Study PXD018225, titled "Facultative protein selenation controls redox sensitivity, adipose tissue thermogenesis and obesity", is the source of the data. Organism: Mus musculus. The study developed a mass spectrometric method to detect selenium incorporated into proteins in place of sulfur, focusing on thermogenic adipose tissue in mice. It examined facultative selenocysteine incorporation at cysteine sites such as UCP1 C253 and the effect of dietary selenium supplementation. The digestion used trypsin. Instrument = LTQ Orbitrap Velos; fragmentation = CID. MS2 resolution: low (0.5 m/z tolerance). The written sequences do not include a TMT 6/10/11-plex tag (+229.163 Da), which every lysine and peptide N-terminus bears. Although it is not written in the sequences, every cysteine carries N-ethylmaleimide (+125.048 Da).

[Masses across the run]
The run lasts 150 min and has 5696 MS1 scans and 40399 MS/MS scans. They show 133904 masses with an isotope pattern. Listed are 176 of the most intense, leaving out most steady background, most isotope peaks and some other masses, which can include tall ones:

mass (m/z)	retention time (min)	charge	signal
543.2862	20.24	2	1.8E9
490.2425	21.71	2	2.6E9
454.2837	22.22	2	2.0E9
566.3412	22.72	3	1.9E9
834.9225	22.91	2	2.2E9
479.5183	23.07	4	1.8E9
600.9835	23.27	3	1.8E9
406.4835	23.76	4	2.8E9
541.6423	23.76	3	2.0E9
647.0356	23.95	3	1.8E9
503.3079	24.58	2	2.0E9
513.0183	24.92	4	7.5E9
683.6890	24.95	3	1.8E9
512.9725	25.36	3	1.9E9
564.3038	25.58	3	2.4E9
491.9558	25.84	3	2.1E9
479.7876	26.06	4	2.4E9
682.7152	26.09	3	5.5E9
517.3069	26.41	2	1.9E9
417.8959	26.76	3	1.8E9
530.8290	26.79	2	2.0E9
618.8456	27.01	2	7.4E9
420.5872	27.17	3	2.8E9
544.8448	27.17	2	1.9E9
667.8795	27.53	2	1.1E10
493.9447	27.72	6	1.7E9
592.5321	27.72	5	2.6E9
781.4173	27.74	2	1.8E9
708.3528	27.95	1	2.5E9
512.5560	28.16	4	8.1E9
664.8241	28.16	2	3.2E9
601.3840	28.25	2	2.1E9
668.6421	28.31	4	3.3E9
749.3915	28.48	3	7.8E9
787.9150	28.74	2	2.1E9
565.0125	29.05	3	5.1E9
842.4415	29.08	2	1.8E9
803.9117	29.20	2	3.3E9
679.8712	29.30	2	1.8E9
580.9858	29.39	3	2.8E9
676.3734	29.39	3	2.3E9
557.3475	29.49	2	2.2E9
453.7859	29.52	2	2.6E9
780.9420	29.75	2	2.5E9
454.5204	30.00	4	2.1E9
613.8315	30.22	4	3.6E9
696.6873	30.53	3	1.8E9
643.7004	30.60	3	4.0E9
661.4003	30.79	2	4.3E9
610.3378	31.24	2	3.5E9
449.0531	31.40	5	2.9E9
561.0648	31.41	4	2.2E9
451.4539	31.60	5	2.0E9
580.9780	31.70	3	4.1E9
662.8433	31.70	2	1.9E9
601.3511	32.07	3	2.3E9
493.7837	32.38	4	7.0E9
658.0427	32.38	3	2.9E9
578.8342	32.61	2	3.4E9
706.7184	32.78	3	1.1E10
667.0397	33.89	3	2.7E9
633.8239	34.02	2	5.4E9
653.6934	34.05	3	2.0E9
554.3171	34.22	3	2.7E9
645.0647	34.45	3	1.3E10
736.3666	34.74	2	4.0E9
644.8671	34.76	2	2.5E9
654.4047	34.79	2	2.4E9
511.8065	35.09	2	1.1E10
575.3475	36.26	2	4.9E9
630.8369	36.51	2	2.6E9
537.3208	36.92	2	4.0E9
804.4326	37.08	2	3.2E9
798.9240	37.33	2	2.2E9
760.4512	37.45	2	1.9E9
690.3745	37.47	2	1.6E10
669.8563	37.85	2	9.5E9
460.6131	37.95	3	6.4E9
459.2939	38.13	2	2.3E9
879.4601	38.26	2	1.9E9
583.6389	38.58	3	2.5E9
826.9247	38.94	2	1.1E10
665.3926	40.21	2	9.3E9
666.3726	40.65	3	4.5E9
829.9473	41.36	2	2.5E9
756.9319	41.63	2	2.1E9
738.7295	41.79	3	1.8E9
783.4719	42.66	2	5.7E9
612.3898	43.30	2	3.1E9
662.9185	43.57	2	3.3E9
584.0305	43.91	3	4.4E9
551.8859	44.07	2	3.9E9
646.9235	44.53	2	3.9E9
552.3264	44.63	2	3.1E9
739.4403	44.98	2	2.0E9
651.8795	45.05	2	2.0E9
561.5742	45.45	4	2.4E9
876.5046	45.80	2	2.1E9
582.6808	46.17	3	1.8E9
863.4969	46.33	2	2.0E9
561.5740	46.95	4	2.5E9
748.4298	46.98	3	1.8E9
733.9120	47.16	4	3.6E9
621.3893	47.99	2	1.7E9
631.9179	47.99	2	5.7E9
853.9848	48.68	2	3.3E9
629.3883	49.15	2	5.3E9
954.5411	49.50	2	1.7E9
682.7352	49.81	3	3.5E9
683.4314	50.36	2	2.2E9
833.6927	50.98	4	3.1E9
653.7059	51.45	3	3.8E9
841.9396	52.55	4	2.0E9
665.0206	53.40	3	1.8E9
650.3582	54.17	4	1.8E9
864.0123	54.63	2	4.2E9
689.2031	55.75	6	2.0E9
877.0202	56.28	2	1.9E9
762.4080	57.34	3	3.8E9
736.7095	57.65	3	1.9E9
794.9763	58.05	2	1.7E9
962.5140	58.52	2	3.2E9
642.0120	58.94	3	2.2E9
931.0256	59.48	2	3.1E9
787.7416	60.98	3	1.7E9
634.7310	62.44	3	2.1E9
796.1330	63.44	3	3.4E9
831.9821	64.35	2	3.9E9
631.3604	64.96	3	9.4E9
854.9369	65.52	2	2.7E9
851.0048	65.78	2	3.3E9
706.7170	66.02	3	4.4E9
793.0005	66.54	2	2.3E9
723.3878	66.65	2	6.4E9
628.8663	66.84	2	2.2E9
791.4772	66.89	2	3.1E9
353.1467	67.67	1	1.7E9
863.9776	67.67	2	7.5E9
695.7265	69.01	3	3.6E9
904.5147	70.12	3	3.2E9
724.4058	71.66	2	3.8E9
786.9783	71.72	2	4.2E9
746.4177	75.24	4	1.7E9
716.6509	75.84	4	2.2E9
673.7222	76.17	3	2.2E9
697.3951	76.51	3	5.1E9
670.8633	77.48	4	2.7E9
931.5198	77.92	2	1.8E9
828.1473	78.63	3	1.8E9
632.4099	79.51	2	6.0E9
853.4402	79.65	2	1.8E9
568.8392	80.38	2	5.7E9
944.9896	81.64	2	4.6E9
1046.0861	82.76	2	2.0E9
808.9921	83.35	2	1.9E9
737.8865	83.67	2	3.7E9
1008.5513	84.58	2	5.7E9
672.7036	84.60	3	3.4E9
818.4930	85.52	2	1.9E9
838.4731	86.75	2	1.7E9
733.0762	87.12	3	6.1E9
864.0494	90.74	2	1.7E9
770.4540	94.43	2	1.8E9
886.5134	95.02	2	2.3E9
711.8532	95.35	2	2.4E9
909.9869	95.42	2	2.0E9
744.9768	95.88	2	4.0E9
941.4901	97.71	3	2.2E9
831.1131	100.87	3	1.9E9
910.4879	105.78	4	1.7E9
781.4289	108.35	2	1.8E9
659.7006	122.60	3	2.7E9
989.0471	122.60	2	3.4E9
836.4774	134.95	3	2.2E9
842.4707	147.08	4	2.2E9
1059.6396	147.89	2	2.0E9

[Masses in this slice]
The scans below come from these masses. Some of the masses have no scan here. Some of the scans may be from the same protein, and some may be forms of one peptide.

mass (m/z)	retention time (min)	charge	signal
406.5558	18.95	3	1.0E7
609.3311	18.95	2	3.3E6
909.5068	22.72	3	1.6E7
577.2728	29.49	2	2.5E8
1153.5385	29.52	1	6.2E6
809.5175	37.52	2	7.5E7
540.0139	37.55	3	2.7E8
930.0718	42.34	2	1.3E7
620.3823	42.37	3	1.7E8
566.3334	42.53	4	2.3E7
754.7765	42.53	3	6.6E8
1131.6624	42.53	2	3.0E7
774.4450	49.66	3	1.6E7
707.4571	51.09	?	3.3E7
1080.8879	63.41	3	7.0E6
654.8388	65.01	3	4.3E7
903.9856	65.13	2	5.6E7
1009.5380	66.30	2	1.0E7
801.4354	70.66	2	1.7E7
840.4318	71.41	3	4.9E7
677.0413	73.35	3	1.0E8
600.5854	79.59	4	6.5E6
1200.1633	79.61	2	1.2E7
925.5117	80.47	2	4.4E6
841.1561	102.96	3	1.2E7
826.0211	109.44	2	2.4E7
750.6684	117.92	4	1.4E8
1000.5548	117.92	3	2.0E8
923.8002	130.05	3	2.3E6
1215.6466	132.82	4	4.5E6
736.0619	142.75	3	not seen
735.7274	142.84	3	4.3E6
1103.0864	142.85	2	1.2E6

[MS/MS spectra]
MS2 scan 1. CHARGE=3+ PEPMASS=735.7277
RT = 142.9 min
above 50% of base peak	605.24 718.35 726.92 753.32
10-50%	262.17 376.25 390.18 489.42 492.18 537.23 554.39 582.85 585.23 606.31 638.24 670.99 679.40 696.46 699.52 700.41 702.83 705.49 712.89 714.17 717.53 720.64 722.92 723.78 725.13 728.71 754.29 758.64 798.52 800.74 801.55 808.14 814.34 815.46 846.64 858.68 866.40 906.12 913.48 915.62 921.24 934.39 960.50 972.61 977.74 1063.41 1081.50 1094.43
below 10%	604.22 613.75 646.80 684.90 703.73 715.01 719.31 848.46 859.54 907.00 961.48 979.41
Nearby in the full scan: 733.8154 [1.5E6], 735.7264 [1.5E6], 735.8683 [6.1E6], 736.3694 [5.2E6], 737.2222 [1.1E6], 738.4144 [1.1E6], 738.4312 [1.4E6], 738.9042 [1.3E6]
Rank 1: FLCLEFGQVNDPLISR 99%
From: 2-methoxy-6-polyprenyl-1,4-benzoquinol methylase, mitochondrial (Coq5, Q9CXI0)
Peak identities: 262.17 [y(2)]; 585.23 [y(5)]; 700.41 [y(6)]; 814.34 [y(7)]; 913.48 [y(8)]; 858.68 [y(14)^2+]; 718.35 [b(3)]; 960.50 [b(5)]; 646.80 [b(8)^2+]; 696.46 [b(9)^2+]; 753.32 [b(10)^2+]; 972.61 [b(14)^2+]; 719.31 [b(3) iso1]; 815.46 [y(7) iso1]; 961.48 [b(5) iso1]

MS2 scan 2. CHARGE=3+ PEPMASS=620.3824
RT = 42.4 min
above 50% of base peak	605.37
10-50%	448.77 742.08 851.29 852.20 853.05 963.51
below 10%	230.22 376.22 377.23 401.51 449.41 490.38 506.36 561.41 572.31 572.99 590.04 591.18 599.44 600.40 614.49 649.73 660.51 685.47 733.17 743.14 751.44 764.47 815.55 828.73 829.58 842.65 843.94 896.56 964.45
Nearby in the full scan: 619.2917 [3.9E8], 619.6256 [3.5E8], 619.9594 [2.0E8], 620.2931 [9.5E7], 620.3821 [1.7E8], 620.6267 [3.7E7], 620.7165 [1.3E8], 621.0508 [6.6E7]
Rank 1: FLAVSTDYKK 99%
From: NADH dehydrogenase [ubiquinone] 1 alpha subcomplex subunit 4-like 2 (Ndufa4l2, Q4FZG9)
Peak identities: 448.77 [y(3)^2+]; 506.36 [y(4)^2+]; 600.40 [y(6)^2+]; 685.47 [y(8)^2+]; 742.08 [y(9)^2+]; 377.23 [b(1)]; 490.38 [b(2)]; 561.41 [b(3)]; 660.51 [b(4)]; 963.51 [b(7)]; 614.49 [prec-H2O^3+]; 964.45 [b(7) iso1]

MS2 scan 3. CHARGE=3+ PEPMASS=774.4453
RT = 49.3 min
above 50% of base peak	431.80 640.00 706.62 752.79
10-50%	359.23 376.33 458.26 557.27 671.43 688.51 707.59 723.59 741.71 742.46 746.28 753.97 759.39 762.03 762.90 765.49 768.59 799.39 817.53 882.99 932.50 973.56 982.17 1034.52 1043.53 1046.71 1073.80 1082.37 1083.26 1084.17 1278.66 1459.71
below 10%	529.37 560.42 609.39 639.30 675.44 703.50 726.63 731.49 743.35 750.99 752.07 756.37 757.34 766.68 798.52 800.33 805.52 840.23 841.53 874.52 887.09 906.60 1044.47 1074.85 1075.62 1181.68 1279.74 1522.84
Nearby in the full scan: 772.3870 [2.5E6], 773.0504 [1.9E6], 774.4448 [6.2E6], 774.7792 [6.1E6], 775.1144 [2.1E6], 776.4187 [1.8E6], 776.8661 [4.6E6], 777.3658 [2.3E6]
Rank 1: EVVNQPFPFGDKEK 99%
From: Inositol 1,4,5-trisphosphate-gated calcium channel ITPR2 (Itpr2, Q9Z329)
Peak identities: 376.33 [y(1)]; 431.80 [y(3)^2+]; 1034.52 [y(5)]; 1181.68 [y(6)]; 1278.66 [y(7)]; 640.00 [y(7)^2+]; 1522.84 [y(9)]; 762.03 [y(9)^2+]; 882.99 [y(11)^2+]; 932.50 [y(12)^2+]; 982.17 [y(13)^2+]; 458.26 [b(2)]; 557.27 [b(3)]; 671.43 [b(4)]; 799.39 [b(5)]; 1043.53 [b(7)]; 1459.71 [b(11)]; 529.37 [a(3)]; 359.23 [b(1) or y(1)-NH3]; 768.59 [prec-H2O^3+]; 800.33 [b(5) iso1]; 1044.47 [b(7) iso1]; 1279.74 [y(7) iso1]

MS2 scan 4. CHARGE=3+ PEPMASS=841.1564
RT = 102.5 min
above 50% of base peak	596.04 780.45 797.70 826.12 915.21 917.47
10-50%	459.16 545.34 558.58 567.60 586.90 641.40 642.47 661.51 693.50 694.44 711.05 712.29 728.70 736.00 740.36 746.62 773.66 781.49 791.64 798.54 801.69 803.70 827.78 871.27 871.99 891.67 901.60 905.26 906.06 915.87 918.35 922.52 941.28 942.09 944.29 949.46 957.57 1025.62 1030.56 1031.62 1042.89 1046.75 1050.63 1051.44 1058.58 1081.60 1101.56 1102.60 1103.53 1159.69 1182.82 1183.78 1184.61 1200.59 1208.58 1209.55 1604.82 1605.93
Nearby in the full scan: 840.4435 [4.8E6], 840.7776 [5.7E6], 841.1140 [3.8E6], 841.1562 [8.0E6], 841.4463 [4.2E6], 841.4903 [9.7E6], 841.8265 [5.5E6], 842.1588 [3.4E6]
Rank 1: VTYENLTTGIVAIHSGFKL 99%
From: 2-methoxy-6-polyprenyl-1,4-benzoquinol methylase, mitochondrial (Coq5, Q9CXI0)
Peak identities: 693.50 [y(4)]; 780.45 [y(5)]; 917.47 [y(6)]; 1030.56 [y(7)]; 1101.56 [y(8)]; 1200.59 [y(9)]; 1046.75 [y(17)^2+]; 949.46 [b(6)]; 1050.63 [b(7)]; 1208.58 [b(9)]; 661.51 [b(10)^2+]; 711.05 [b(11)^2+]; 746.62 [b(12)^2+]; 1604.82 [b(13)]; 915.21 [b(15)^2+]; 797.70 [b(18)^3+]; 891.67 [y(15)-H2O^2+]; 596.04 [b(9)-H2O^2+]; 906.06 [b(15)-H2O^2+]; 694.44 [y(4) iso1]; 781.49 [y(5) iso1]; 918.35 [y(6) iso1]; 1051.44 [b(7) iso1]; 1209.55 [b(9) iso1]; 1605.93 [b(13) iso1]

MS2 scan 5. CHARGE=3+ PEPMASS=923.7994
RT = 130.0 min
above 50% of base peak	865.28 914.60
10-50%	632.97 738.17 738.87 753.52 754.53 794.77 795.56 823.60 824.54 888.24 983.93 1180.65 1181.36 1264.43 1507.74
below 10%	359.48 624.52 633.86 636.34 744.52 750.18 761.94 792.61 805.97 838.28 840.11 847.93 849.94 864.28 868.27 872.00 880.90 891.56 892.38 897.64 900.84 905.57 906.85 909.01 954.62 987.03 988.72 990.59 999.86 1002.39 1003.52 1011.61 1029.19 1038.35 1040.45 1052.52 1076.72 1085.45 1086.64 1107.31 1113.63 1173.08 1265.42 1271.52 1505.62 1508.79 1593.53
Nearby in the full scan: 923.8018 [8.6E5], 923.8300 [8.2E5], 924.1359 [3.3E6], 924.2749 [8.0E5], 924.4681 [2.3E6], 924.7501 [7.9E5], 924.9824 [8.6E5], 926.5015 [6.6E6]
Rank 1: EPGQSPIFWYAPESLSDNIFSR 90%
From: Tyrosine-protein kinase JAK3 (Jak3, Q62137)
Peak identities: 636.34 [y(5)]; 838.28 [y(7)]; 1038.35 [y(9)]; 1264.43 [y(11)]; 632.97 [y(11)^2+]; 750.18 [y(13)^2+]; 1085.45 [b(8)]; 1271.52 [b(9)]; 1505.62 [b(11)]; 753.52 [b(11)^2+]; 1181.36 [b(19)^2+]; 744.52 [b(11)-H2O^2+]; 1086.64 [b(8) iso1]; 1265.42 [y(11) iso1]

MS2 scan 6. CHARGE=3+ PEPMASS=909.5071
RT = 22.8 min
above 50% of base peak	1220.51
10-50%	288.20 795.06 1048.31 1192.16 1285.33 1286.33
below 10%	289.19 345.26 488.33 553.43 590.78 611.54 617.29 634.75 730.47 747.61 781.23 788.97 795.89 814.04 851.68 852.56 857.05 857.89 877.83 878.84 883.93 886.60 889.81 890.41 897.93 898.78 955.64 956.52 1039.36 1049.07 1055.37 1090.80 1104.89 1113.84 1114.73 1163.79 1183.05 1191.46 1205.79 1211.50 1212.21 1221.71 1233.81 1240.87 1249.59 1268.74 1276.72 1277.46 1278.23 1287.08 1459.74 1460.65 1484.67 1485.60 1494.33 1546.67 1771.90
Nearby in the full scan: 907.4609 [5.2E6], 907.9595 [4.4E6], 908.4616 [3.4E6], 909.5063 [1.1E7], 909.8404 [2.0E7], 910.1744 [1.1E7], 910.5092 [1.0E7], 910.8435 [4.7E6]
Rank 1: DGPVKPQSPEEEKAGSDLR 99%
From: Zinc transporter SLC39A7 (Slc39a7, Q31125)
Peak identities: 288.20 [y(2)]; 1459.74 [y(11)]; 1771.90 [y(14)]; 886.60 [y(14)^2+]; 1114.73 [y(16)^2+]; 795.06 [y(18)^3+]; 345.26 [b(1)]; 955.64 [b(5)]; 747.61 [b(10)^2+]; 1090.80 [b(14)^2+]; 1220.51 [b(17)^2+]; 1276.72 [b(18)^2+]; 1249.59 [b(8)-H2O]; 956.52 [b(5) iso1]; 1460.65 [y(11) iso1]

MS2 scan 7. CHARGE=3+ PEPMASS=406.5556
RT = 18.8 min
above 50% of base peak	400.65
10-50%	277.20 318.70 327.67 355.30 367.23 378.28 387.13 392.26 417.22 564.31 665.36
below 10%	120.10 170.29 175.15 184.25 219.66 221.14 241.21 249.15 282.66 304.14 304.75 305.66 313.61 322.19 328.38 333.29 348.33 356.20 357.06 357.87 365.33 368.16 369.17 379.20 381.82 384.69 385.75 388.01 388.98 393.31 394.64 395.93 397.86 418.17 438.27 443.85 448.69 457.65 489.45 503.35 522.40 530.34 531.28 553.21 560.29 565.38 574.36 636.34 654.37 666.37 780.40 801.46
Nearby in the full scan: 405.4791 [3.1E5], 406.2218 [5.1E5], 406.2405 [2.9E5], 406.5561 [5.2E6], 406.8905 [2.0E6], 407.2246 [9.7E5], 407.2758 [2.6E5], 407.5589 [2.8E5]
Rank 1: HADTFLER 99%
From: Inositol 1,4,5-trisphosphate-gated calcium channel ITPR2 (Itpr2, Q9Z329)
Peak identities: 175.15 [y(1)]; 304.14 [y(2)]; 417.22 [y(3)]; 564.31 [y(4)]; 282.66 [y(4)^2+]; 665.36 [y(5)]; 333.29 [y(5)^2+]; 780.40 [y(6)]; 367.23 [b(1)]; 184.25 [b(1)^2+]; 438.27 [b(2)]; 219.66 [b(2)^2+]; 553.21 [b(3)]; 277.20 [b(3)^2+]; 654.37 [b(4)]; 327.67 [b(4)^2+]; 801.46 [b(5)]; 522.40 [b(7)^2+]; 636.34 [b(4)-H2O]; 318.70 [b(4)-H2O^2+]; 392.26 [b(5)-H2O^2+]; 400.65 [prec-H2O^3+]; 368.16 [b(1) iso1]; 418.17 [y(3) iso1]; 565.38 [y(4) iso1]; 666.37 [y(5) iso1]

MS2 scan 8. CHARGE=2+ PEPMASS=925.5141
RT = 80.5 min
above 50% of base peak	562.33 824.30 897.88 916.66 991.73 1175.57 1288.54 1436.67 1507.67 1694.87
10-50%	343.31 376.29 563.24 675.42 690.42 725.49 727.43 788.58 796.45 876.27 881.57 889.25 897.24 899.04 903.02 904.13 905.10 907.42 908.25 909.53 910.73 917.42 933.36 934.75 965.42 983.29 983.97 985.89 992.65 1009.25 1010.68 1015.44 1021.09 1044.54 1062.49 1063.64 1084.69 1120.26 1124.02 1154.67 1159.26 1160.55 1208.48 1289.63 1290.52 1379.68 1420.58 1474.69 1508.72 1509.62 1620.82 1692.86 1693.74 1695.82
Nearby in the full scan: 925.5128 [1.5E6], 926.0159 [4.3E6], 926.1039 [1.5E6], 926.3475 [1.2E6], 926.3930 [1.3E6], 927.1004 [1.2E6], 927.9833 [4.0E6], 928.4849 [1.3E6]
Rank 1: LSMENEELLWK 99%
From: Mitochondrial tumor suppressor 1 (Mtus1, A0A0R4J1L9)
Peak identities: 376.29 [y(1)]; 562.33 [y(2)]; 675.42 [y(3)]; 788.58 [y(4)]; 1160.55 [y(7)]; 1289.63 [y(8)]; 1420.58 [y(9)]; 1507.67 [y(10)]; 343.31 [b(1)]; 690.42 [b(4)]; 933.36 [b(6)]; 1062.49 [b(7)]; 1175.57 [b(8)]; 1288.54 [b(9)]; 1474.69 [b(10)]; 1044.54 [b(7)-H2O]; 916.66 [prec-H2O^2+]; 563.24 [y(2) iso1]; 1063.64 [b(7) iso1]; 1290.52 [y(8) iso1]; 1508.72 [y(10) iso1]

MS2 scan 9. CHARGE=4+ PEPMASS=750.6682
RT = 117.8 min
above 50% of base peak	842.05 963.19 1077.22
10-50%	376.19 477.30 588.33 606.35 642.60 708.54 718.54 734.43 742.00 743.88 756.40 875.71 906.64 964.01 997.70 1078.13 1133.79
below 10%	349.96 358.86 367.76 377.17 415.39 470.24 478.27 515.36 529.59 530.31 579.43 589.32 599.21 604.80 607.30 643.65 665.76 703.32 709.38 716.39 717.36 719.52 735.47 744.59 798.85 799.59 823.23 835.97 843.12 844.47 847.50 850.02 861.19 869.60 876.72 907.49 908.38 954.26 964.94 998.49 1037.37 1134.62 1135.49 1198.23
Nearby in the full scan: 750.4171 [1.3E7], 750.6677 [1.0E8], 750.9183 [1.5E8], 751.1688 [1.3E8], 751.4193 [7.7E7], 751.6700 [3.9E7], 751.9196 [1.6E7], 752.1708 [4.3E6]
Rank 1: GLDWVKEEAPDILCLQETK 99%
From: DNA repair nuclease/redox regulator APEX1 (Apex1, P28352)
Peak identities: 376.19 [y(1)]; 477.30 [y(2)]; 606.35 [y(3)]; 734.43 [y(4)]; 847.50 [y(5)]; 515.36 [b(3)]; 579.43 [b(6)^2+]; 708.54 [b(8)^2+]; 743.88 [b(9)^2+]; 850.02 [b(11)^2+]; 906.64 [b(12)^2+]; 963.19 [b(13)^2+]; 1077.22 [b(14)^2+]; 1133.79 [b(15)^2+]; 588.33 [y(3)-H2O]; 716.39 [y(4)-H2O]; 377.17 [y(1) iso1]; 478.27 [y(2) iso1]; 607.30 [y(3) iso1]; 735.47 [y(4) iso1]

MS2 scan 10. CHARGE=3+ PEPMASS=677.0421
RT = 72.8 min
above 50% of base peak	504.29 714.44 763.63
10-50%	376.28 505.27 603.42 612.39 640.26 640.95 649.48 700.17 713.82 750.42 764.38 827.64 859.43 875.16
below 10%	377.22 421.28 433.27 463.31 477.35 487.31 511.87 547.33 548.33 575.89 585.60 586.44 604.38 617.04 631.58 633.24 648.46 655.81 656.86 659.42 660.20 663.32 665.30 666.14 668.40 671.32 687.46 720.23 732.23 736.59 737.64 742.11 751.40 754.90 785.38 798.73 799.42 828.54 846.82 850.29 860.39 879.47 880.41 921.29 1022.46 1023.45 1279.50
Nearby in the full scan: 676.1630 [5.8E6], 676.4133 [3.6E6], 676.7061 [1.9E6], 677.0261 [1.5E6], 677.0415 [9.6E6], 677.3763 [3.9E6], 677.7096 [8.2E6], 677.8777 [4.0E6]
Rank 1: TDLQTAYQEFVQK 99%
From: Mitochondrial tumor suppressor 1 (Mtus1, A0A0R4J1L9)
Peak identities: 376.28 [y(1)]; 504.29 [y(2)]; 603.42 [y(3)]; 750.42 [y(4)]; 879.47 [y(5)]; 687.46 [b(4)]; 859.43 [b(6)]; 1022.46 [b(7)]; 511.87 [b(7)^2+]; 575.89 [b(8)^2+]; 640.26 [b(9)^2+]; 713.82 [b(10)^2+]; 763.63 [b(11)^2+]; 827.64 [b(12)^2+]; 487.31 [y(2)-NH3]; 612.39 [y(8)-H2O^2+]; 421.28 [b(6)-H2O^2+]; 377.22 [y(1) iso1]; 505.27 [y(2) iso1]; 604.38 [y(3) iso1]; 751.40 [y(4) iso1]; 860.39 [b(6) iso1]

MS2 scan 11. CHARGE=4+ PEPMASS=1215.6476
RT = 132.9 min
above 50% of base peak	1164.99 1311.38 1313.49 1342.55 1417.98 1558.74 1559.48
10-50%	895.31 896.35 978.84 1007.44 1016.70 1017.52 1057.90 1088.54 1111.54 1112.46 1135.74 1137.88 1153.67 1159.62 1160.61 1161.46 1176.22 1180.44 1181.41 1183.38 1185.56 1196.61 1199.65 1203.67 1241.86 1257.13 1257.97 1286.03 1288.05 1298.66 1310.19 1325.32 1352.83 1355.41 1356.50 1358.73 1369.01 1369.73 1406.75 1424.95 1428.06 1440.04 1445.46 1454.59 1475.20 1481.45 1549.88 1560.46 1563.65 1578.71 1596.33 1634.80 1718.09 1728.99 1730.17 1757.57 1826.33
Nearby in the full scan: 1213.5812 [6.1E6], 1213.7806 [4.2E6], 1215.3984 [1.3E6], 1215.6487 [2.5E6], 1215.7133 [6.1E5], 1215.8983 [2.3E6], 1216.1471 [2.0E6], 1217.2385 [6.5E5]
Rank 1: unidentified

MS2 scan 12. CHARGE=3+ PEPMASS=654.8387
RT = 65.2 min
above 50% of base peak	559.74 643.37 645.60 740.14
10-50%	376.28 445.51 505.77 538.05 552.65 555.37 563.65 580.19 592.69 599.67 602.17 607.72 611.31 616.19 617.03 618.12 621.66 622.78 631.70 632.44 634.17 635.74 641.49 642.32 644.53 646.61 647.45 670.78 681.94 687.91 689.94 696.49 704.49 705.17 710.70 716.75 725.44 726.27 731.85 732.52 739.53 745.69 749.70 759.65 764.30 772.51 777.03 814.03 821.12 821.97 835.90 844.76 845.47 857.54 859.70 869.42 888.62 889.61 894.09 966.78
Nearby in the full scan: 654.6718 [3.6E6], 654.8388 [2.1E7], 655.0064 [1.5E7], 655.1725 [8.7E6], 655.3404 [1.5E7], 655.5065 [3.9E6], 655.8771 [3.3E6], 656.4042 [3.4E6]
Rank 1: no peptide assigned

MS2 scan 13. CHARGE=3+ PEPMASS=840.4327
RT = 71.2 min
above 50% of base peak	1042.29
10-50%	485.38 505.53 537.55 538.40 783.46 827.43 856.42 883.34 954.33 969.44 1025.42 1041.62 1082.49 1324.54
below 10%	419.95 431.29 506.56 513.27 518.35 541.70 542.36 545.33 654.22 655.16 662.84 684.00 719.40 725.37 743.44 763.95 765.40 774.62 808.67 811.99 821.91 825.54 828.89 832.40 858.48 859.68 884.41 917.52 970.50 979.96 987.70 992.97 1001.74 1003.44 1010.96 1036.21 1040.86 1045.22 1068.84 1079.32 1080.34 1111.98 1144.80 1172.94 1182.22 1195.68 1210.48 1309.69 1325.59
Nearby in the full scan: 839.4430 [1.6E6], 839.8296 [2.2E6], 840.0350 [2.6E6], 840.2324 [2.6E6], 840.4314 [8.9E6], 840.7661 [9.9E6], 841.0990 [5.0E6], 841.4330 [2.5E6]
Rank 1: CSPTLLLLNGQAACHSAQGR 99%
From: Coatomer subunit epsilon (Cope, O89079)
Peak identities: 431.29 [y(4)]; 518.35 [y(5)]; 883.34 [y(7)]; 954.33 [y(8)]; 1025.42 [y(9)]; 513.27 [y(9)^2+]; 1210.48 [y(11)]; 1324.54 [y(12)]; 662.84 [y(12)^2+]; 719.40 [y(13)^2+]; 832.40 [y(15)^2+]; 545.33 [b(2)]; 743.44 [b(4)]; 856.42 [b(5)]; 969.44 [b(6)]; 485.38 [b(6)^2+]; 1082.49 [b(7)]; 1195.68 [b(8)]; 1309.69 [b(9)]; 684.00 [b(10)^2+]; 783.46 [b(12)^2+]; 1045.22 [b(16)^2+]; 1144.80 [b(18)^2+]; 725.37 [b(4)-H2O]; 774.62 [b(12)-H2O^2+]; 884.41 [y(7) iso1]; 970.50 [b(6) iso1]; 1325.59 [y(12) iso1]

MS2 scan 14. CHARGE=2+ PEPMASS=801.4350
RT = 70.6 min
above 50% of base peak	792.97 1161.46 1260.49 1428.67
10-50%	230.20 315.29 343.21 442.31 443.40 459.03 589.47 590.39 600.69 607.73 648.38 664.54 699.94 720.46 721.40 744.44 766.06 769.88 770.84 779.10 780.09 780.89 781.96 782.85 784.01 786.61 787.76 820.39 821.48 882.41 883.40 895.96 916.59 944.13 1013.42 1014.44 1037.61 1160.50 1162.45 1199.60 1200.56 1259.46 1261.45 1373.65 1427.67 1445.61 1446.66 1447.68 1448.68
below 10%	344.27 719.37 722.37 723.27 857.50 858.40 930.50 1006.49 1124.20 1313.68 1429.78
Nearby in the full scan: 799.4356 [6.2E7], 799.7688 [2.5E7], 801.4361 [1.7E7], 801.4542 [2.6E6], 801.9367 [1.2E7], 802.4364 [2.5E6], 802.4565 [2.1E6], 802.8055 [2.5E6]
Rank 1: IVFMTTNYIDR 99%
From: Mitochondrial chaperone BCS1 (Bcs1l, Q9CZP5)
Peak identities: 882.41 [y(7)]; 1013.42 [y(8)]; 1160.50 [y(9)]; 1259.46 [y(10)]; 343.21 [b(1)]; 442.31 [b(2)]; 589.47 [b(3)]; 720.46 [b(4)]; 1199.60 [b(8)]; 1427.67 [b(10)]; 315.29 [a(1)]; 590.39 [b(3) iso1]

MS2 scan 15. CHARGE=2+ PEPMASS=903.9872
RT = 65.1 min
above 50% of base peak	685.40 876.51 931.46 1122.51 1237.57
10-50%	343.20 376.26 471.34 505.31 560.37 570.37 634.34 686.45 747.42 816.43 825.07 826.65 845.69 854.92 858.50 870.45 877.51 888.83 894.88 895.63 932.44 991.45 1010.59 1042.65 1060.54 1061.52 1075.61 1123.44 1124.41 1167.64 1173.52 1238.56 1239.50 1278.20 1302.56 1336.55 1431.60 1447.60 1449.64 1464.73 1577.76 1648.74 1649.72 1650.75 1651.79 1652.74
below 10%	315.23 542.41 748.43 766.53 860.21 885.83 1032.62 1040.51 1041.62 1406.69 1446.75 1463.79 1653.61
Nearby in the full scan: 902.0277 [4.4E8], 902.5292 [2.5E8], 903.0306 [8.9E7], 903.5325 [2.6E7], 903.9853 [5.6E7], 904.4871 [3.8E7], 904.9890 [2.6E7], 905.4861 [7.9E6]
Rank 1: LQVDMDELEEK 99%
From: TATA element modulatory factor (Tmf1, B9EKI3)
Peak identities: 376.26 [y(1)]; 505.31 [y(2)]; 634.34 [y(3)]; 747.42 [y(4)]; 876.51 [y(5)]; 991.45 [y(6)]; 1122.51 [y(7)]; 1237.57 [y(8)]; 1336.55 [y(9)]; 1464.73 [y(10)]; 343.20 [b(1)]; 471.34 [b(2)]; 570.37 [b(3)]; 685.40 [b(4)]; 816.43 [b(5)]; 931.46 [b(6)]; 1060.54 [b(7)]; 1173.52 [b(8)]; 1302.56 [b(9)]; 1431.60 [b(10)]; 858.50 [y(5)-H2O]; 1446.75 [y(10)-H2O]; 315.23 [a(1)]; 542.41 [a(3)]; 1032.62 [a(7)]; 894.88 [prec-H2O^2+]; 686.45 [b(4) iso1]; 748.43 [y(4) iso1]; 877.51 [y(5) iso1]; 932.44 [b(6) iso1]; 1061.52 [b(7) iso1]; 1123.44 [y(7) iso1]; 1238.56 [y(8) iso1]

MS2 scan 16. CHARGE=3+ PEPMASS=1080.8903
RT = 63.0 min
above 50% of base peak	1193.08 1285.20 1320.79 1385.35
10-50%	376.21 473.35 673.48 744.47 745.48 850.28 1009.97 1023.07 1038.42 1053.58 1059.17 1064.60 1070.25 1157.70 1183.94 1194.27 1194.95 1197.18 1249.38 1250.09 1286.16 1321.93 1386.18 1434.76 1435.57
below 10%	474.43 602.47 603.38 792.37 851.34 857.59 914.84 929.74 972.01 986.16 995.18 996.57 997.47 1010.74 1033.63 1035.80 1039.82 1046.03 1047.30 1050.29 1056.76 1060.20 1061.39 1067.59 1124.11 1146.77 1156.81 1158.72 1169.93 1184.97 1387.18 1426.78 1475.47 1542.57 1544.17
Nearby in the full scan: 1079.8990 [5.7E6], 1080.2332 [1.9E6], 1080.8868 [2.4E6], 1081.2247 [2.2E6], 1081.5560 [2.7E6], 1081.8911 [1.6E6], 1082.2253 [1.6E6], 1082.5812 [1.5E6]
Rank 1: KAAAPAPEEEMDECEQALAAEPK 99%
From: Elongation factor 1-gamma (Eef1g, Q9D8N0)
Peak identities: 376.21 [y(1)]; 473.35 [y(2)]; 602.47 [y(3)]; 673.48 [y(4)]; 744.47 [y(5)]; 857.59 [y(6)]; 1056.76 [y(8)]; 1542.57 [y(11)]; 792.37 [b(11)^2+]; 850.28 [b(12)^2+]; 914.84 [b(13)^2+]; 1249.38 [b(18)^2+]; 1434.76 [b(10)-H2O]; 474.43 [y(2) iso1]

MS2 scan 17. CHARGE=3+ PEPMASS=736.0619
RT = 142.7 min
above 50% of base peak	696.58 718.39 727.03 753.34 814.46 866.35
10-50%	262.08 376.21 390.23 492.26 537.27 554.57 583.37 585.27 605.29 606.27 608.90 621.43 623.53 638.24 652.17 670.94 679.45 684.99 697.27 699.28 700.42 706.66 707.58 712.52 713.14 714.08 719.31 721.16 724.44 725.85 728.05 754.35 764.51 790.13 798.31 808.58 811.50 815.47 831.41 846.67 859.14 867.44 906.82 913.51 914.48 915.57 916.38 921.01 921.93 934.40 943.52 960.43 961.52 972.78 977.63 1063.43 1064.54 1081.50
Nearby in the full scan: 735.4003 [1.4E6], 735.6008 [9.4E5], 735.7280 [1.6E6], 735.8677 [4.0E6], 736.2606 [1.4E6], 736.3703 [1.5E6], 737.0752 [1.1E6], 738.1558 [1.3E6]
Rank 1: FLCLEFGQVNDPLISR via the M+1 peak 99%
From: 2-methoxy-6-polyprenyl-1,4-benzoquinol methylase, mitochondrial (Coq5, Q9CXI0)
Peak identities: 262.08 [y(2)]; 585.27 [y(5)]; 700.42 [y(6)]; 814.46 [y(7)]; 913.51 [y(8)]; 623.53 [y(11)^2+]; 718.39 [b(3)]; 831.41 [b(4)]; 960.43 [b(5)]; 696.58 [b(9)^2+]; 753.34 [b(10)^2+]; 972.78 [b(14)^2+]; 719.31 [b(3) iso1]; 815.47 [y(7) iso1]; 961.52 [b(5) iso1]

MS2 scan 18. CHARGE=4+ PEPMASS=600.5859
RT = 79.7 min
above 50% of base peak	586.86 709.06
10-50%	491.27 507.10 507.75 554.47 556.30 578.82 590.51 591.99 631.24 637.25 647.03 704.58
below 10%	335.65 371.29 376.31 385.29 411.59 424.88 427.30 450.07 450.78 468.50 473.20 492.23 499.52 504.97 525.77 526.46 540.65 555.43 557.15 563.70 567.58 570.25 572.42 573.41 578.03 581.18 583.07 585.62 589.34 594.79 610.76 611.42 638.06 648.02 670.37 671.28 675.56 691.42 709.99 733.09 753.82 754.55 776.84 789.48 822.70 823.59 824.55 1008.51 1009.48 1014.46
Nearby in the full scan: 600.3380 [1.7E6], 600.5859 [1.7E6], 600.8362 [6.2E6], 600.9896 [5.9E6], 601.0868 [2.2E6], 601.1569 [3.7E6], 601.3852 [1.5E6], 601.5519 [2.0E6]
Rank 1: VAQYMADVLEDSKDK 90%
From: V-type proton ATPase subunit C 1 (Atp6v1c1, Q9Z1G3)
Peak identities: 376.31 [y(1)]; 491.27 [y(2)]; 590.51 [y(6)^2+]; 647.03 [y(7)^2+]; 789.48 [y(10)^2+]; 691.42 [b(4)]; 1008.51 [b(7)]; 554.47 [b(8)^2+]; 675.56 [b(10)^2+]; 492.23 [y(2) iso1]; 1009.48 [b(7) iso1]

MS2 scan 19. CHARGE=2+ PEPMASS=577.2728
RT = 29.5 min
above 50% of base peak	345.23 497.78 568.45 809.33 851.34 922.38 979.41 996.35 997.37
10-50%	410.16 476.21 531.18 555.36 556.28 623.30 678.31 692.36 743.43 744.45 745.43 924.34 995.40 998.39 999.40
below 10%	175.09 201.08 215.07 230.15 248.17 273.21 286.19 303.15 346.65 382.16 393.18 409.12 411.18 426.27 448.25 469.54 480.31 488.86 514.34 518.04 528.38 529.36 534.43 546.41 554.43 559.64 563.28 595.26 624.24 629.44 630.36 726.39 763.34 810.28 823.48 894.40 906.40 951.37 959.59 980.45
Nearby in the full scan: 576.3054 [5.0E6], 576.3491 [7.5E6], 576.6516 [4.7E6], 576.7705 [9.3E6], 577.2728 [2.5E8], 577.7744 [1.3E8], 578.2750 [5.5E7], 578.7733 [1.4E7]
Rank 1: DMFCAGR 99%
From: T-complex protein 1 subunit eta (Cct7, P80313)
Peak identities: 175.09 [y(1)]; 303.15 [y(3)]; 531.18 [y(4)]; 678.31 [y(5)]; 809.33 [y(6)]; 345.23 [b(1)]; 476.21 [b(2)]; 623.30 [b(3)]; 851.34 [b(4)]; 922.38 [b(5)]; 979.41 [b(6)]; 215.07 [y(2)-NH3]; 286.19 [y(3)-NH3]; 448.25 [a(2)]; 595.26 [a(3)]; 894.40 [a(5)]; 951.37 [a(6)]; 568.45 [prec-H2O^2+]; 624.24 [b(3) iso1]; 810.28 [y(6) iso1]; 980.45 [b(6) iso1]

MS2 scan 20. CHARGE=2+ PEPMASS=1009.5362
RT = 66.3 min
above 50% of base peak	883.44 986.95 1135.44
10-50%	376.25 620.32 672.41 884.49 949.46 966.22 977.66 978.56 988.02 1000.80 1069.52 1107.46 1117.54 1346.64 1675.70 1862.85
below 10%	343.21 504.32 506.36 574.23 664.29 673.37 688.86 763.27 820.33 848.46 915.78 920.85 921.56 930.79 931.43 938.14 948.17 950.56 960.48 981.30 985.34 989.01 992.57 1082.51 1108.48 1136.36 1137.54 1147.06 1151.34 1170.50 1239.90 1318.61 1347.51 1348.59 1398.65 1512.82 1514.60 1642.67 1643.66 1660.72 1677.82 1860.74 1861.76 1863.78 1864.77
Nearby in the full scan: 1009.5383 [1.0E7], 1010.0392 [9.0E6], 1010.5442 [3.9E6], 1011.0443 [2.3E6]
Rank 1: IYNCTWPNPAQK 99%
From: Inositol 1,4,5-trisphosphate-gated calcium channel ITPR2 (Itpr2, Q9Z329)
Peak identities: 376.25 [y(1)]; 504.32 [y(2)]; 672.41 [y(4)]; 883.44 [y(6)]; 1069.52 [y(7)]; 1170.50 [y(8)]; 1398.65 [y(9)]; 1512.82 [y(10)]; 1675.70 [y(11)]; 343.21 [b(1)]; 506.36 [b(2)]; 620.32 [b(3)]; 848.46 [b(4)]; 949.46 [b(5)]; 1135.44 [b(6)]; 1346.64 [b(8)]; 1514.60 [b(10)]; 1642.67 [b(11)]; 931.43 [b(5)-H2O]; 1117.54 [b(6)-H2O]; 820.33 [a(4)]; 921.56 [a(5)]; 1107.46 [a(6)]; 1318.61 [a(8)]; 1000.80 [prec-H2O^2+]; 673.37 [y(4) iso1]; 884.49 [y(6) iso1]; 950.56 [b(5) iso1]; 1136.36 [b(6) iso1]; 1347.51 [b(8) iso1]; 1643.66 [b(11) iso1]

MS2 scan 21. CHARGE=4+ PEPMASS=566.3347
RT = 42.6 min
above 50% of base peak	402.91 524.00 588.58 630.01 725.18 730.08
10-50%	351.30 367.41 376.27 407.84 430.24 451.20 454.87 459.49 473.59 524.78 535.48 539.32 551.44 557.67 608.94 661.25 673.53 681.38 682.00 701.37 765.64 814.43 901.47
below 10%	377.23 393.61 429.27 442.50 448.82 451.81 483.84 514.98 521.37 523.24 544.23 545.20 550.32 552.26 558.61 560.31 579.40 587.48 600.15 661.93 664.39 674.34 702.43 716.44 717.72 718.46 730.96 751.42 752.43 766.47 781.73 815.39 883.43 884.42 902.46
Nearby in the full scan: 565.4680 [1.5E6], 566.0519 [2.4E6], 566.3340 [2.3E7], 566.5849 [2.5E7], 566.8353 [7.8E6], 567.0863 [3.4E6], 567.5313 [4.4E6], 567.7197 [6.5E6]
Rank 1: TQQNLSWEEIAKK 99%
From: 2-methoxy-6-polyprenyl-1,4-benzoquinol methylase, mitochondrial (Coq5, Q9CXI0)
Peak identities: 376.27 [y(1)]; 367.41 [y(2)^2+]; 402.91 [y(3)^2+]; 524.00 [y(5)^2+]; 588.58 [y(6)^2+]; 681.38 [y(7)^2+]; 454.87 [y(7)^3+]; 725.18 [y(8)^2+]; 483.84 [y(8)^3+]; 587.48 [b(3)]; 701.37 [b(4)]; 814.43 [b(5)]; 901.47 [b(6)]; 451.20 [b(6)^2+]; 608.94 [b(8)^2+]; 673.53 [b(9)^2+]; 730.08 [b(10)^2+]; 765.64 [b(11)^2+]; 535.48 [b(7)-H2O^2+]; 459.49 [y(4)^2+ or b(2)]; 377.23 [y(1) iso1]; 702.43 [b(4) iso1]; 815.39 [b(5) iso1]

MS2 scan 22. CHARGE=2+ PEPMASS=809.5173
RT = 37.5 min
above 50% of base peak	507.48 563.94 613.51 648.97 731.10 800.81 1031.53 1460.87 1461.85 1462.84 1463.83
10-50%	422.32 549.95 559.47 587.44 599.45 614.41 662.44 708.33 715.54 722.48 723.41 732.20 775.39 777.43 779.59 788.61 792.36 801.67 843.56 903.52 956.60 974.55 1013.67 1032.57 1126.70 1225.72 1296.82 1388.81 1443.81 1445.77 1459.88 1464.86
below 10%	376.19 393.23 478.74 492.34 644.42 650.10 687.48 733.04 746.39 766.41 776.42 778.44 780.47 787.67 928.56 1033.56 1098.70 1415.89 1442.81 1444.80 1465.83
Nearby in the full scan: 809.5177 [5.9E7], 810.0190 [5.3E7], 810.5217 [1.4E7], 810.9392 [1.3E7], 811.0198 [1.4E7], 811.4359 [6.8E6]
Rank 1: KGAQLGLVAFR 99%
From: Mitochondrial chaperone BCS1 (Bcs1l, Q9CZP5)
Peak identities: 393.23 [y(3)]; 492.34 [y(4)]; 662.44 [y(6)]; 775.39 [y(7)]; 903.52 [y(8)]; 974.55 [y(9)]; 1031.53 [y(10)]; 587.44 [b(1)]; 644.42 [b(2)]; 715.54 [b(3)]; 843.56 [b(4)]; 956.60 [b(5)]; 1013.67 [b(6)]; 507.48 [b(6)^2+]; 1126.70 [b(7)]; 563.94 [b(7)^2+]; 1225.72 [b(8)]; 613.51 [b(8)^2+]; 1296.82 [b(9)]; 648.97 [b(9)^2+]; 1443.81 [b(10)]; 722.48 [b(10)^2+]; 376.19 [y(3)-NH3]; 559.47 [a(1)]; 687.48 [a(3)]; 928.56 [a(5)]; 1098.70 [a(7)]; 1415.89 [a(10)]; 800.81 [prec-H2O^2+]; 776.42 [y(7) iso1]; 1032.57 [y(10) iso1]; 1444.80 [b(10) iso1]

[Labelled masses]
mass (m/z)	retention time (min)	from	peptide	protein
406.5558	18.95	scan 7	HADTFLER	Itpr2
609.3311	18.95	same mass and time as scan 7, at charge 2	HADTFLER	Itpr2
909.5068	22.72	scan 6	DGPVKPQSPEEEKAGSDLR	Slc39a7
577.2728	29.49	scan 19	DMFCAGR	Cct7
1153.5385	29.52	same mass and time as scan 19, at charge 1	DMFCAGR	Cct7
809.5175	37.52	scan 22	KGAQLGLVAFR	Bcs1l
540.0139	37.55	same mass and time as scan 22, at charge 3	KGAQLGLVAFR	Bcs1l
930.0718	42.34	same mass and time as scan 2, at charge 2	FLAVSTDYKK	Ndufa4l2
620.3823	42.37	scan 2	FLAVSTDYKK	Ndufa4l2
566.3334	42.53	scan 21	TQQNLSWEEIAKK	Coq5
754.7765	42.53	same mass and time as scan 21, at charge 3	TQQNLSWEEIAKK	Coq5
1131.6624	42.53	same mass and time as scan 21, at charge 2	TQQNLSWEEIAKK	Coq5
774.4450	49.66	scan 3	EVVNQPFPFGDKEK	Itpr2
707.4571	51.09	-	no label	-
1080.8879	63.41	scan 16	KAAAPAPEEEMDECEQALAAEPK	Eef1g
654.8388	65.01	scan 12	no label	-
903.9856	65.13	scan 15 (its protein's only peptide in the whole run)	LQVDMDELEEK	Tmf1 (rests on one peptide)
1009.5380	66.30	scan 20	IYNCTWPNPAQK	Itpr2
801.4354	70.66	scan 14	IVFMTTNYIDR	Bcs1l
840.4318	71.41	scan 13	CSPTLLLLNGQAACHSAQGR	Cope
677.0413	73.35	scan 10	TDLQTAYQEFVQK	Mtus1
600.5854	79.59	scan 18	VAQYMADVLEDSKDK	Atp6v1c1
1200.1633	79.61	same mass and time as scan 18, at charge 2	VAQYMADVLEDSKDK	Atp6v1c1
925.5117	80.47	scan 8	LSMENEELLWK	Mtus1
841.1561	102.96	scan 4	VTYENLTTGIVAIHSGFKL	Coq5
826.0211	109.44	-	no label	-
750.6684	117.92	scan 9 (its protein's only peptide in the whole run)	GLDWVKEEAPDILCLQETK	Apex1 (rests on one peptide)
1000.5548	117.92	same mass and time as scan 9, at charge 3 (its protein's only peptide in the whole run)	GLDWVKEEAPDILCLQETK	Apex1 (rests on one peptide)
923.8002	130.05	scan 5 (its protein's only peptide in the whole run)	EPGQSPIFWYAPESLSDNIFSR	Jak3 (rests on one peptide)
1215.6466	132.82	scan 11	no label	-
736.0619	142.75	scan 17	FLCLEFGQVNDPLISR via the M+1 peak	Coq5
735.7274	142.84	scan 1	FLCLEFGQVNDPLISR	Coq5
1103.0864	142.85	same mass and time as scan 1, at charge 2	FLCLEFGQVNDPLISR	Coq5

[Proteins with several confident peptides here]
- Scans 1, 4, 17 and 21: 3 peptides of 2-methoxy-6-polyprenyl-1,4-benzoquinol methylase, mitochondrial (Coq5, Q9CXI0). These scans cover residues 142-154, 242-257 and 309-327 of its 327 residues.
- Scans 3, 7 and 20: 3 peptides of Inositol 1,4,5-trisphosphate-gated calcium channel ITPR2 (Itpr2, Q9Z329). These scans cover residues 844-857, 1470-1477 and 1519-1530 of its 2701 residues.
- Scans 8 and 10: 2 peptides of Mitochondrial tumor suppressor 1 (Mtus1, A0A0R4J1L9). These scans cover residues 919-931 and 1163-1173 of its 1210 residues.
- Scans 14 and 22: 2 peptides of Mitochondrial chaperone BCS1 (Bcs1l, Q9CZP5). These scans cover residues 34-44 and 326-336 of its 418 residues.